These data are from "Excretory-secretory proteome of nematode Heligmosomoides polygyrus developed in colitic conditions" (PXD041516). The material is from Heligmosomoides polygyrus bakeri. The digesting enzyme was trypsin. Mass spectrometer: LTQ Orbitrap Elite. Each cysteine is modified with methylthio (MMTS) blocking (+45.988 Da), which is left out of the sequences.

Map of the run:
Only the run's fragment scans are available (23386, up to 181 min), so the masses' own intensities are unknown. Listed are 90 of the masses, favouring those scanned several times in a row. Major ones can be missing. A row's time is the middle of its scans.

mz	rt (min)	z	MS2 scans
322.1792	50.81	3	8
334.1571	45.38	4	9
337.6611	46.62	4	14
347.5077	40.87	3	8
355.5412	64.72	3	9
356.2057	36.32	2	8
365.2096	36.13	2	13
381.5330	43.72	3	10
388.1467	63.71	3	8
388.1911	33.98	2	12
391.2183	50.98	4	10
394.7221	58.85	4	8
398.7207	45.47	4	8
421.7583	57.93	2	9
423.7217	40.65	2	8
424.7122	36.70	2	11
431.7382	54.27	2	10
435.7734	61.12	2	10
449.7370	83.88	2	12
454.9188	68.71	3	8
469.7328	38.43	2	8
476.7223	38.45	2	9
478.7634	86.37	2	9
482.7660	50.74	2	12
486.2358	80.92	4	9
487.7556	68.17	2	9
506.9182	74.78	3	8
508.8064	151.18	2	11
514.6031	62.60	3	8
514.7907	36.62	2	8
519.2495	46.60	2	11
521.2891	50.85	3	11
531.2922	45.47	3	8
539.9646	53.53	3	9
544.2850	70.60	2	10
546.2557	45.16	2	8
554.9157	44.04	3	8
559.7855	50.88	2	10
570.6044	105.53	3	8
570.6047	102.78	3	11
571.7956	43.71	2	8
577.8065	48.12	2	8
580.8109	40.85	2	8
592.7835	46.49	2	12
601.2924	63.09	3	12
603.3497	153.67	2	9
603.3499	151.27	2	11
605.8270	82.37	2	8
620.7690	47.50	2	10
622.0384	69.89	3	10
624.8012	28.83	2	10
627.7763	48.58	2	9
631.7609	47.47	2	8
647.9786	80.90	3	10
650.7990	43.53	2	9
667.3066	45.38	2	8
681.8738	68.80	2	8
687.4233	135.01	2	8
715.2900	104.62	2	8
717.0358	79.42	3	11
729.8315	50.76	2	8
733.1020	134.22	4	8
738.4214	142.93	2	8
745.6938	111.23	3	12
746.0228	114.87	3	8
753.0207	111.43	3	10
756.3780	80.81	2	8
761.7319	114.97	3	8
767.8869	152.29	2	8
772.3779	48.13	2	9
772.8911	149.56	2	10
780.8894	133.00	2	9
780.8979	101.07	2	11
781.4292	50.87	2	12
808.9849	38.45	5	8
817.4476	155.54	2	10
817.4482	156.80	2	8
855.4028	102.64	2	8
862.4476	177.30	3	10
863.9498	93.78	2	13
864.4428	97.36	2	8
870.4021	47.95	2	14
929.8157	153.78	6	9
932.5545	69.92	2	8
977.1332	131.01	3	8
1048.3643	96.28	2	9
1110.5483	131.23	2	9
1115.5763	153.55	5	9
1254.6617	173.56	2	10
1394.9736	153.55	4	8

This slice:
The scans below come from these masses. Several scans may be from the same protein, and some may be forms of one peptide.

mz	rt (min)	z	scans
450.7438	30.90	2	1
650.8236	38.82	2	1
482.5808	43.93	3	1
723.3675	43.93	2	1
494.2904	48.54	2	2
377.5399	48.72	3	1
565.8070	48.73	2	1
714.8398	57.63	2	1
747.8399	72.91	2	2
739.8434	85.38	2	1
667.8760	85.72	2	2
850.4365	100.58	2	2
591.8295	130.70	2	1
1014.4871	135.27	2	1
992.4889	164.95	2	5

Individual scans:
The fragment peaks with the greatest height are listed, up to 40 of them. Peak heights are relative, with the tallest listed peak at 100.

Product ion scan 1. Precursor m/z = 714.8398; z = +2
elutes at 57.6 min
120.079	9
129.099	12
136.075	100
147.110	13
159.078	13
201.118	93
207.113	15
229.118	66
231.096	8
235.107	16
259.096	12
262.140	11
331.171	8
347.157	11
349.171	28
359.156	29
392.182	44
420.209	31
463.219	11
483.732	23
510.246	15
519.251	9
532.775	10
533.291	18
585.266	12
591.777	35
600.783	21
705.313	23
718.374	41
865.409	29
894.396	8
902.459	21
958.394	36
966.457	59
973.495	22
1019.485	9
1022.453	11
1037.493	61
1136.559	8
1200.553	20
Fragment ions: {"136.075": "Y immonium", "229.118": "b2", "1037.493": "y10", "966.457": "y9", "392.182": "b3", "718.374": "y7", "591.777": "y11-H2O^2", "420.209": "y4", "865.409": "y8", "349.171": "y3", "483.732": "y9^2", "973.495": "y10-CH4SO", "902.459": "y9-CH4SO", "600.783": "y11^2", "1200.553": "y11", "533.291": "y5", "235.107": "YA internal", "207.113": "YA-CO internal", "510.246": "y10-H2O^2", "159.078": "AS internal", "147.110": "y1", "463.219": "b4", "262.140": "y2", "1019.485": "y10-H2O", "519.251": "y10^2", "1136.559": "y11-CH4SO"}
Best match: DLYATM[Oxidation]GQIASDK
Confidence: 0.99
Source protein: EF-hand domain-containing protein (HPBE_LOCUS6372, A0A183FHT1)

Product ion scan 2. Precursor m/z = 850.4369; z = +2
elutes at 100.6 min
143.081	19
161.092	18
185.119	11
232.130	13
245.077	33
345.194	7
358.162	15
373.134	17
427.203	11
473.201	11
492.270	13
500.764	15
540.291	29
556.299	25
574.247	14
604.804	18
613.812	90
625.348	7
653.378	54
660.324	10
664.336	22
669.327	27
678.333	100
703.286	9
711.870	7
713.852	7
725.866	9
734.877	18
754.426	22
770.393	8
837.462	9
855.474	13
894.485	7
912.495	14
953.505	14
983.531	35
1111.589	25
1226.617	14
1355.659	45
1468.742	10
Fragment ions: {"678.333": "b13^2", "613.812": "b12^2", "653.378": "b6", "1355.659": "b13", "983.531": "b10", "245.077": "DE internal", "540.291": "b5", "669.327": "b13-H2O^2", "556.299": "b11^2", "1111.589": "b11", "754.426": "b7", "143.081": "y2-H2O", "604.804": "b12-H2O^2", "734.877": "b14^2", "161.092": "y2", "373.134": "QDE internal", "358.162": "DEL internal", "1226.617": "b12", "912.495": "b9", "232.130": "y3", "855.474": "b8", "492.270": "b10^2", "1468.742": "b14", "725.866": "b14-H2O^2", "837.462": "b8-H2O", "770.393": "b15^2", "894.485": "b9-H2O"}
Best match: AFAHLITTGAQDELAAA
Confidence: 0.99
Source protein: EF-hand domain-containing protein (HPBE_LOCUS6372, A0A183FHT1)

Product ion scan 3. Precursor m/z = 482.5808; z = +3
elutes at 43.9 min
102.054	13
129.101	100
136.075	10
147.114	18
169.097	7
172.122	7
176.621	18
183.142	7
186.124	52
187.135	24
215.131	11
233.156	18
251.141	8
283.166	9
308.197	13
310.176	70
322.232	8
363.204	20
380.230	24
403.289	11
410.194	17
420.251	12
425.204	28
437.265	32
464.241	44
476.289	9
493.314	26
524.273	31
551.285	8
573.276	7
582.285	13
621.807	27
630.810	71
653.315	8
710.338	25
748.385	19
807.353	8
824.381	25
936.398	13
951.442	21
Fragment ions: {"129.101": "y1-H2O", "630.810": "y11^2", "310.176": "y2", "186.124": "b2", "524.273": "y4", "425.204": "y3", "621.807": "y11-H2O^2", "493.314": "b5", "710.338": "y6", "824.381": "y7", "380.230": "b4", "363.204": "b4-NH3", "147.114": "y1", "308.197": "PPI internal", "582.285": "y10^2", "102.054": "E immonium", "936.398": "y8-NH3", "136.075": "Y immonium", "476.289": "b5-NH3", "653.315": "y5", "551.285": "PPIEN internal", "807.353": "y7-NH3", "169.097": "b2-NH3", "573.276": "y10-H2O^2"}
Best match: GKPPIENGEVDYK
Confidence: 0.99
Source protein: EF-hand domain-containing protein (HPBE_LOCUS6372, A0A183FHT1)

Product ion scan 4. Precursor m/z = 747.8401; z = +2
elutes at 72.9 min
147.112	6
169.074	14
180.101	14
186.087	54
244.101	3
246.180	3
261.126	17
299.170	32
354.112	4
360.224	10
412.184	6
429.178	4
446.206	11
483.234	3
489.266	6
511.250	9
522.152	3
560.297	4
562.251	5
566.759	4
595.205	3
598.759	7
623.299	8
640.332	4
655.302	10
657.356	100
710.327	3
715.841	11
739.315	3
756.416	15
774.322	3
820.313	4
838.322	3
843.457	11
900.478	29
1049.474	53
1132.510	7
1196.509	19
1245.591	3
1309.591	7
Fragment ions: {"657.356": "y6", "186.087": "b2", "1049.474": "y10", "299.170": "b3", "900.478": "y9", "1196.509": "y11", "261.126": "LM[Oxidation] internal", "756.416": "y7", "715.841": "parent-CH4SO^2", "843.457": "y8", "446.206": "b4", "655.302": "y12^2", "360.224": "y3", "511.250": "PAENV internal", "623.299": "y12-CH4SO^2", "598.759": "y11^2", "1132.510": "y11-CH4SO", "1309.591": "y12", "412.184": "PAEN internal", "147.112": "y1", "489.266": "y4", "640.332": "y6-NH3", "429.178": "b4-NH3", "820.313": "b8-H2O", "566.759": "y11-CH4SO^2", "560.297": "y5", "246.180": "y2", "838.322": "b8", "1245.591": "y12-CH4SO", "710.327": "y13-H2O^2", "774.322": "b8-CH4SO", "595.205": "b5"}
Best match: GQLM[Oxidation]CGSVPAENVK
Confidence: 0.99
Source protein: Transthyretin-like family protein (HPBE_LOCUS4537, A0A183FDZ7)

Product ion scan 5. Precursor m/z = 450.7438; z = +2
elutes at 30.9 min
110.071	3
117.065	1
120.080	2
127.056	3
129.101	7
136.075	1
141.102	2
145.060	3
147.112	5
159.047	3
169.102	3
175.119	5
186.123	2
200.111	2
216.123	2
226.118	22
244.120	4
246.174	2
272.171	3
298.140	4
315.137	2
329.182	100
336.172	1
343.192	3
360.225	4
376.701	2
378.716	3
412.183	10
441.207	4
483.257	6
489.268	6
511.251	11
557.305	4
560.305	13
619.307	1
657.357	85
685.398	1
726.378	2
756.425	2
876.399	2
Compared with scan 4, this peptide measures about 594.19 Da lighter. Recurring here: scan 4's y1, y3, y4, y5, y6 and y7.
Fragment ions: {"329.182": "y6^2", "657.357": "y6", "226.118": "b3-H2O", "560.305": "y5", "511.251": "PAENV internal", "412.183": "PAEN internal", "129.101": "y1-H2O", "489.268": "y4", "147.112": "y1", "360.225": "y3", "298.140": "PAE internal", "378.716": "y7^2", "145.060": "b2", "756.425": "y7", "117.065": "a2"}
Best match: GSVPAENVK
Confidence: 0.99
Source protein: Transthyretin-like family protein (HPBE_LOCUS4537, A0A183FDZ7)

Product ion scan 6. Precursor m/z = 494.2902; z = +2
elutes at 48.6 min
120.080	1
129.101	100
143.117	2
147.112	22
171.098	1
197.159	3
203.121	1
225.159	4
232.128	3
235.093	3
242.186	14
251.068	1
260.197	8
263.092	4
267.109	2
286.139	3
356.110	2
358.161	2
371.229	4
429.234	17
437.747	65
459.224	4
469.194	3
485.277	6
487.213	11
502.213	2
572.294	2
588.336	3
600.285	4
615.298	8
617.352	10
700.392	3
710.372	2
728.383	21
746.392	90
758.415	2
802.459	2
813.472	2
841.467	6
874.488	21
Fragment ions: {"129.101": "y1-H2O", "746.392": "y6", "437.747": "y7^2", "147.112": "y1", "728.383": "b6", "874.488": "y7", "429.234": "y7-NH3^2", "242.186": "b2", "617.352": "y5", "615.298": "b5", "260.197": "y2", "841.467": "b7", "371.229": "b3", "225.159": "b2-NH3", "700.392": "a6", "710.372": "b6-H2O", "358.161": "EDL internal", "502.213": "KEED internal", "813.472": "a7"}
Best match: LKEEDLIK
Confidence: 0.65
Close rivals: IKEEDLIK, probability 0.30
I/L variants: identical fragment masses.
Source protein: EF-hand domain-containing protein (HPBE_LOCUS6372, A0A183FHT1)

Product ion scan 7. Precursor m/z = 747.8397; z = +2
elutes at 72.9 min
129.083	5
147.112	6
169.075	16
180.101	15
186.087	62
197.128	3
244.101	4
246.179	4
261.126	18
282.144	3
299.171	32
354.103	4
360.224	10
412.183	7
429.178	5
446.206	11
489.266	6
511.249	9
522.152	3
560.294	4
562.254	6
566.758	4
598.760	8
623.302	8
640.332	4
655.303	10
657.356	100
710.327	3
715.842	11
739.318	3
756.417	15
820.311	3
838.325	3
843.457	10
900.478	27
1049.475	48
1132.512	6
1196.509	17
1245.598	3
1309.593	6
Same precursor as scan 4 and at about the same time. Recurring here: that scan's y7, y8, y9, y10, y11, y11^2, y12 and y12^2.
Fragment ions: {"657.356": "y6", "186.087": "b2", "1049.475": "y10", "299.171": "b3", "900.478": "y9", "261.126": "LM[Oxidation] internal", "1196.509": "y11", "756.417": "y7", "446.206": "b4", "715.842": "parent-CH4SO^2", "843.457": "y8", "655.303": "y12^2", "360.224": "y3", "511.249": "PAENV internal", "623.302": "y12-CH4SO^2", "598.760": "y11^2", "412.183": "PAEN internal", "1132.512": "y11-CH4SO", "1309.593": "y12", "147.112": "y1", "489.266": "y4", "429.178": "b4-NH3", "640.332": "y6-NH3", "246.179": "y2", "566.758": "y11-CH4SO^2", "820.311": "b8-H2O", "838.325": "b8", "282.144": "b3-NH3", "710.327": "y13-H2O^2", "197.128": "VP internal", "1245.598": "y12-CH4SO"}
Best match: GQLM[Oxidation]CGSVPAENVK
Confidence: 0.99
Source protein: Transthyretin-like family protein (HPBE_LOCUS4537, A0A183FDZ7)

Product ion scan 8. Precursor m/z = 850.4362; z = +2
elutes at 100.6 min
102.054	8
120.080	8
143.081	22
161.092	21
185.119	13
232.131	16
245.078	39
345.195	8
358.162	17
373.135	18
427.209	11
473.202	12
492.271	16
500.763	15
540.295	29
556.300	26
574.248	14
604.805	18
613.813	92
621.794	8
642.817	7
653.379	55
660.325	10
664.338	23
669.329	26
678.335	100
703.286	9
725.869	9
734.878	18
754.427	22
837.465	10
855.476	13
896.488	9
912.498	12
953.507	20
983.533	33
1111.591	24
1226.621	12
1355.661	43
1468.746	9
The same precursor as scan 2 and at about the same time. Recurring here: scan 2's b12, b12^2, b13, b13^2, b14, b14^2, y2 and y3.
Fragment ions: {"678.335": "b13^2", "613.813": "b12^2", "653.379": "b6", "1355.661": "b13", "245.078": "DE internal", "983.533": "b10", "540.295": "b5", "556.300": "b11^2", "669.329": "b13-H2O^2", "1111.591": "b11", "143.081": "y2-H2O", "754.427": "b7", "161.092": "y2", "734.878": "b14^2", "604.805": "b12-H2O^2", "373.135": "QDE internal", "358.162": "DEL internal", "232.131": "y3", "492.271": "b10^2", "855.476": "b8", "912.498": "b9", "1226.621": "b12", "427.209": "b4", "837.465": "b8-H2O", "725.869": "b14-H2O^2", "1468.746": "b14", "102.054": "E immonium", "120.080": "F immonium"}
Best match: AFAHLITTGAQDELAAA
Confidence: 0.99
Source protein: EF-hand domain-containing protein (HPBE_LOCUS6372, A0A183FHT1)

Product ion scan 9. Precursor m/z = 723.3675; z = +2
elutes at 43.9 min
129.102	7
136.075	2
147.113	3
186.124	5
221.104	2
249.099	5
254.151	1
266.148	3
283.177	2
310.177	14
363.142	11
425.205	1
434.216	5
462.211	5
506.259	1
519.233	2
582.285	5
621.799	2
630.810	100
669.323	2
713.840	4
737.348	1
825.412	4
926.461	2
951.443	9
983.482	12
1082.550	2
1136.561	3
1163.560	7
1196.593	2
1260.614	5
The same neutral mass as scan 3, in a different charge state and at about the same time. The peaks in common include that scan's b2, y1, y2, y3, y10^2 and y11^2.
Fragment ions: {"630.810": "y11^2", "310.177": "y2", "129.102": "y1-H2O", "1163.560": "y10", "186.124": "b2", "1260.614": "y11", "582.285": "y10^2", "1136.561": "b11", "147.113": "y1", "266.148": "b3-NH3", "283.177": "b3", "136.075": "Y immonium", "621.799": "y11-H2O^2", "425.205": "y3", "506.259": "y4-H2O"}
Best match: GKPPIENGEVDYK
Confidence: 0.90
Source protein: EF-hand domain-containing protein (HPBE_LOCUS6372, A0A183FHT1)

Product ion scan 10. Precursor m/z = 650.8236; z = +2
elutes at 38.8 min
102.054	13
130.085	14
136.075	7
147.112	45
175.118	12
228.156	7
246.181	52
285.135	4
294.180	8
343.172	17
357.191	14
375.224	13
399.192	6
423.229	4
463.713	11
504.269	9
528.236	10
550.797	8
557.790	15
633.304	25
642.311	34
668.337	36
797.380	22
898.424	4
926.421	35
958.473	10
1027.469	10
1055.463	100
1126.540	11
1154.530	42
Fragment ions: {"1055.463": "b9", "246.181": "y2", "147.112": "y1", "1154.530": "b10", "668.337": "b6", "926.421": "b8", "642.311": "parent-NH3^2", "633.304": "y5", "797.380": "b7", "343.172": "b3", "130.085": "y1-NH3", "102.054": "E immonium", "375.224": "y3", "463.713": "b8^2", "1126.540": "a10", "1027.469": "a9", "528.236": "b9^2", "958.473": "y8", "504.269": "y4", "399.192": "b7^2", "898.424": "a8"}
Best match: RGEPLDEEEVK
Confidence: 0.99
Source protein: a variant or close relative of EF-hand domain-containing protein (HPBE_LOCUS6372, A0A183FHT1)

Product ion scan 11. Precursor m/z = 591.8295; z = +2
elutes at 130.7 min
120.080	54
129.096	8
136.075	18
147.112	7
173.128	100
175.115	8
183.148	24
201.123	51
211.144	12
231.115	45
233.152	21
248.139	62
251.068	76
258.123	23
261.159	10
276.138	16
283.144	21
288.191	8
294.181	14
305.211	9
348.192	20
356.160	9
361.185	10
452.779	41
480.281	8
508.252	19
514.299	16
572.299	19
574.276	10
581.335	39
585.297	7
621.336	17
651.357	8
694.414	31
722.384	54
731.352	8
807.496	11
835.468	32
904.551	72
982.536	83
Fragment ions: {"173.128": "a2", "982.536": "y8", "722.384": "y6", "120.080": "F immonium", "201.123": "b2", "835.468": "y7", "348.192": "b3", "508.252": "y4", "621.336": "y5", "361.185": "y3"}
Best match: TVFLTLFGER
Confidence: 0.99
Source protein: EF-hand domain-containing protein (HPBE_LOCUS6372, A0A183FHT1)

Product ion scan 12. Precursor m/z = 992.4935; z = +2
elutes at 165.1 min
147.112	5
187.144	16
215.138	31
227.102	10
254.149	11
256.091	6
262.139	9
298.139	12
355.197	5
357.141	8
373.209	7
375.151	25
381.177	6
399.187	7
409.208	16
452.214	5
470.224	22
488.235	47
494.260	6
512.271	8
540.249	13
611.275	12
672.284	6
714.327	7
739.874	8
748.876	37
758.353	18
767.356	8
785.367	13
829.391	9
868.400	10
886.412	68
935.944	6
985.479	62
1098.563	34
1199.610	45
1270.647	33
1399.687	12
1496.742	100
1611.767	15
Fragment ions: {"1496.742": "y14", "886.412": "b9", "985.479": "y9", "488.235": "b5", "1199.610": "y11", "748.876": "y14^2", "1098.563": "b11", "1270.647": "y12", "215.138": "b2", "375.151": "TGTD internal", "470.224": "b5-H2O", "758.353": "y6", "187.144": "a2", "409.208": "y3", "1611.767": "y15", "785.367": "b8", "540.249": "y4", "1399.687": "y13", "298.139": "PEA internal", "254.149": "b3-H2O", "227.102": "PE internal", "868.400": "b9-H2O", "829.391": "y7", "262.139": "y2", "767.356": "b8-H2O", "739.874": "y14-H2O^2", "512.271": "PEATI internal", "714.327": "b7", "373.209": "b4", "399.187": "PEAT internal", "935.944": "y18^2", "355.197": "b4-H2O", "147.112": "y1"}
Best match: LTGTDPEATIVGAFAMFDK
Confidence: 0.99
Source protein: EF-hand domain-containing protein (HPBE_LOCUS6372, A0A183FHT1)

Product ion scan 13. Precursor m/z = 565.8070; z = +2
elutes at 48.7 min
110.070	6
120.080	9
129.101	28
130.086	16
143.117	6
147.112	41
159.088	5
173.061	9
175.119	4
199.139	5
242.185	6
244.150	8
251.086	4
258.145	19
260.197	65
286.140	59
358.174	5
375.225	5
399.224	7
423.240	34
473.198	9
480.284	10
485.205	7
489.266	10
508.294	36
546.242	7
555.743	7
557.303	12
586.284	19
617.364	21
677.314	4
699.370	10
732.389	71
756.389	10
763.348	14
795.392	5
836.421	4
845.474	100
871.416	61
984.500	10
Fragment ions: {"845.474": "y7", "732.389": "y6", "260.197": "y2", "871.416": "b8", "286.140": "b3", "147.112": "y1", "508.294": "y9^2", "423.240": "y7^2", "129.101": "y1-H2O", "617.364": "y5", "258.145": "a3", "130.086": "y1-NH3", "984.500": "b9", "756.389": "b7", "489.266": "y4", "473.198": "DKND internal", "399.224": "b4", "242.185": "y2-H2O", "375.225": "y3", "358.174": "DKN internal"}
Best match: DGIIDKNDLK
Confidence: 0.99
Source protein: EF-hand domain-containing protein (HPBE_LOCUS6372, A0A183FHT1)

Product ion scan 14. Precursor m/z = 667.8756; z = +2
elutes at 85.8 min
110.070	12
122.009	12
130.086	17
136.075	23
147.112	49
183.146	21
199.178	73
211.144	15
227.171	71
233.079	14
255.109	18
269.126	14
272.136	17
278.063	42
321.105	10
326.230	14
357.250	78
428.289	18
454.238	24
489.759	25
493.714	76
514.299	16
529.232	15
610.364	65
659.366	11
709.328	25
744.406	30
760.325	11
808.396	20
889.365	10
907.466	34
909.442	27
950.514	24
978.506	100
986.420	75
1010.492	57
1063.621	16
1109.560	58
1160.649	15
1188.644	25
Fragment ions: {"978.506": "b8", "357.250": "y3", "610.364": "y10^2", "147.112": "y1", "907.466": "b7", "744.406": "b6", "1188.644": "b10", "489.759": "b8^2", "950.514": "a8", "454.238": "b7^2", "136.075": "Y immonium", "255.109": "b2-NH3", "428.289": "y4", "272.136": "b2", "130.086": "y1-NH3", "1063.621": "y9", "1160.649": "a10", "211.144": "PI internal", "659.366": "parent-NH3^2"}
Best match: DRPYLVYAPIK
Confidence: 0.99
Source protein: procollagen-proline 4-dioxygenase (HPBE_LOCUS11724, A0A3P7ZZI6)

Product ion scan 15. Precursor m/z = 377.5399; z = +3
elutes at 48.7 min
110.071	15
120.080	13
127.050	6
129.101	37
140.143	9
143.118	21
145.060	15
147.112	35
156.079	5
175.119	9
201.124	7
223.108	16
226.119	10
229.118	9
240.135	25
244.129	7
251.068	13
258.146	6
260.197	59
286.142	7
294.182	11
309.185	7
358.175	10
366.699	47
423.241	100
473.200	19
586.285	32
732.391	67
Same neutral mass as scan 13, at another charge and at about the same time. Shared peaks include that scan's b3, y1, y2, y6 and y7^2.
Fragment ions: {"423.241": "y7^2", "732.391": "y6", "260.197": "y2", "366.699": "y6^2", "129.101": "y1-H2O", "147.112": "y1", "473.200": "DKND internal", "145.060": "a2", "358.175": "DKN internal", "229.118": "ID internal", "286.142": "b3", "244.129": "DK internal", "309.185": "y5^2", "201.124": "ID-CO internal", "258.146": "a3"}
Best match: DGIIDKNDLK
Confidence: 0.99
Source protein: EF-hand domain-containing protein (HPBE_LOCUS6372, A0A183FHT1)

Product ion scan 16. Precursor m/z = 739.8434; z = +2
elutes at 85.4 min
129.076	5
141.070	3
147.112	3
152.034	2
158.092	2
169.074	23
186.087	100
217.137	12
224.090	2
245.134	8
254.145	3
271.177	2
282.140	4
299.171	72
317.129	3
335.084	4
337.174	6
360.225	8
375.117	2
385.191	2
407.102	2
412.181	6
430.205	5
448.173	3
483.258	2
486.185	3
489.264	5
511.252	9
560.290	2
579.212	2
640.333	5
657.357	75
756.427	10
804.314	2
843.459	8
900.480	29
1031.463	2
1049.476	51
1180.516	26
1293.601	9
Against scan 7, the neutral mass is about 15.99 Da lighter. The peaks in common include that scan's y1, y3, y4, y6, y7, y8, y9 and y10. Shifted by that mass: scan 7's y11 to 1180.516, y12 to 1293.601.
Fragment ions: {"186.087": "b2", "657.357": "y6", "299.171": "b3", "1049.476": "y10", "900.480": "y9", "1180.516": "y11", "217.137": "LM-CO internal", "756.427": "y7", "1293.601": "y12", "511.252": "PAENV internal", "245.134": "LM internal", "360.225": "y3", "843.459": "y8", "412.181": "PAEN internal", "640.333": "y6-NH3", "489.264": "y4", "147.112": "y1", "804.314": "b8-H2O", "158.092": "a2", "1031.463": "y10-H2O", "271.177": "a3", "579.212": "b5"}
Best match: GQLMCGSVPAENVK
Confidence: 0.99
Source protein: Transthyretin-like family protein (HPBE_LOCUS4537, A0A183FDZ7)

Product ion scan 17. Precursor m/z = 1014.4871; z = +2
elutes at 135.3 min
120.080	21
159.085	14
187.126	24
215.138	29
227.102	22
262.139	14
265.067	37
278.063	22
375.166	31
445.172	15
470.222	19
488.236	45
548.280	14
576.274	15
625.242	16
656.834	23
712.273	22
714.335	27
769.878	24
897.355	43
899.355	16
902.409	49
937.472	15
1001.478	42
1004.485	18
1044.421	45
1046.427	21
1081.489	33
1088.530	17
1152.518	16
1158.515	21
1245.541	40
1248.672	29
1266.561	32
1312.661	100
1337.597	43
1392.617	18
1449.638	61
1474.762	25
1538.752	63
Fragment ions: {"1312.661": "y12", "1538.752": "y14", "902.409": "y8", "488.236": "b5", "1001.478": "y9", "215.138": "b2", "714.335": "b7", "1474.762": "y14-CH4SO", "769.878": "y14^2", "656.834": "y12^2", "227.102": "PE internal", "120.080": "F immonium", "470.222": "b5-H2O", "1004.485": "parent-H2O^2", "937.472": "y9-CH4SO", "262.139": "y2"}
Best match: LTGTDPEPTIVGAFAM[Oxidation]FDK at M+2
Confidence: 0.75
Source protein: a variant or close relative of EF-hand domain-containing protein (HPBE_LOCUS6372, A0A183FHT1), if the peptide is right

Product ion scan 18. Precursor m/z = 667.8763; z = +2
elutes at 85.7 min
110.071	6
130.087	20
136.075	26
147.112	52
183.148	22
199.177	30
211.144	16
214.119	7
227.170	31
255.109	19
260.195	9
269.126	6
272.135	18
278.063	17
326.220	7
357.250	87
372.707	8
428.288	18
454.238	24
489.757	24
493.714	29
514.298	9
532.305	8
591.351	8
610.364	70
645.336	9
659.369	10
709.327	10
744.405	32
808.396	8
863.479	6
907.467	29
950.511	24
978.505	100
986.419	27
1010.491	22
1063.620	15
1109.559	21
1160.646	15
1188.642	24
Same precursor as scan 14 and at about the same time. Shared peaks include that scan's b8, b8^2, b10, y1, y3, y4, y9 and y10^2.
Fragment ions: {"978.505": "b8", "357.250": "y3", "610.364": "y10^2", "147.112": "y1", "744.405": "b6", "907.467": "b7", "136.075": "Y immonium", "489.757": "b8^2", "950.511": "a8", "1188.642": "b10", "454.238": "b7^2", "183.148": "PI-CO internal", "130.087": "y1-NH3", "255.109": "b2-NH3", "272.135": "b2", "428.288": "y4", "211.144": "PI internal", "1160.646": "a10", "1063.620": "y9", "659.369": "parent-NH3^2", "260.195": "y2", "645.336": "b5", "591.351": "y5", "372.707": "b6^2"}
Best match: DRPYLVYAPIK
Confidence: 0.99
Source protein: procollagen-proline 4-dioxygenase (HPBE_LOCUS11724, A0A3P7ZZI6)

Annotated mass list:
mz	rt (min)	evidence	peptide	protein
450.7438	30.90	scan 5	GSVPAENVK	Transthyretin-like family protein (A0A183FDZ7)
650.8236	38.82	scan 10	RGEPLDEEEVK	a variant or close relative of EF-hand domain-containing protein (A0A183FHT1)
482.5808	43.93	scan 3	GKPPIENGEVDYK	EF-hand domain-containing protein (A0A183FHT1)
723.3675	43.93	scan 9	GKPPIENGEVDYK	EF-hand domain-containing protein (A0A183FHT1)
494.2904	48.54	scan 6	LKEEDLIK (I or L uncertain)	EF-hand domain-containing protein (A0A183FHT1)
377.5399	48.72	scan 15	DGIIDKNDLK	EF-hand domain-containing protein (A0A183FHT1)
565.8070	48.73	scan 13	DGIIDKNDLK	EF-hand domain-containing protein (A0A183FHT1)
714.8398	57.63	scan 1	DLYATM[Oxidation]GQIASDK	EF-hand domain-containing protein (A0A183FHT1)
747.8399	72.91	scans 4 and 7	GQLM[Oxidation]CGSVPAENVK	Transthyretin-like family protein (A0A183FDZ7)
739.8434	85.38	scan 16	GQLMCGSVPAENVK	Transthyretin-like family protein (A0A183FDZ7)
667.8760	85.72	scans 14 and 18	DRPYLVYAPIK	procollagen-proline 4-dioxygenase (A0A3P7ZZI6)
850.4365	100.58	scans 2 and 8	AFAHLITTGAQDELAAA	EF-hand domain-containing protein (A0A183FHT1)
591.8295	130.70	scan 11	TVFLTLFGER	EF-hand domain-containing protein (A0A183FHT1)
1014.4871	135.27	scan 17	LTGTDPEPTIVGAFAM[Oxidation]FDK at M+2 (uncertain)	a variant or close relative of EF-hand domain-containing protein (A0A183FHT1), if the peptide is right
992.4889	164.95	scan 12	LTGTDPEATIVGAFAMFDK	EF-hand domain-containing protein (A0A183FHT1)

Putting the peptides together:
- Scans 1, 2, 3, 6, 8, 9, 10, 11, 12, 13 and 15: 8 peptides of EF-hand domain-containing protein (HPBE_LOCUS6372, A0A183FHT1) or of its close relatives. Scan 17 may belong here too.
- Scans 4, 5, 7 and 16: 2 peptides of Transthyretin-like family protein (HPBE_LOCUS4537, A0A183FDZ7). These scans cover residues 32-45 of its 153 residues.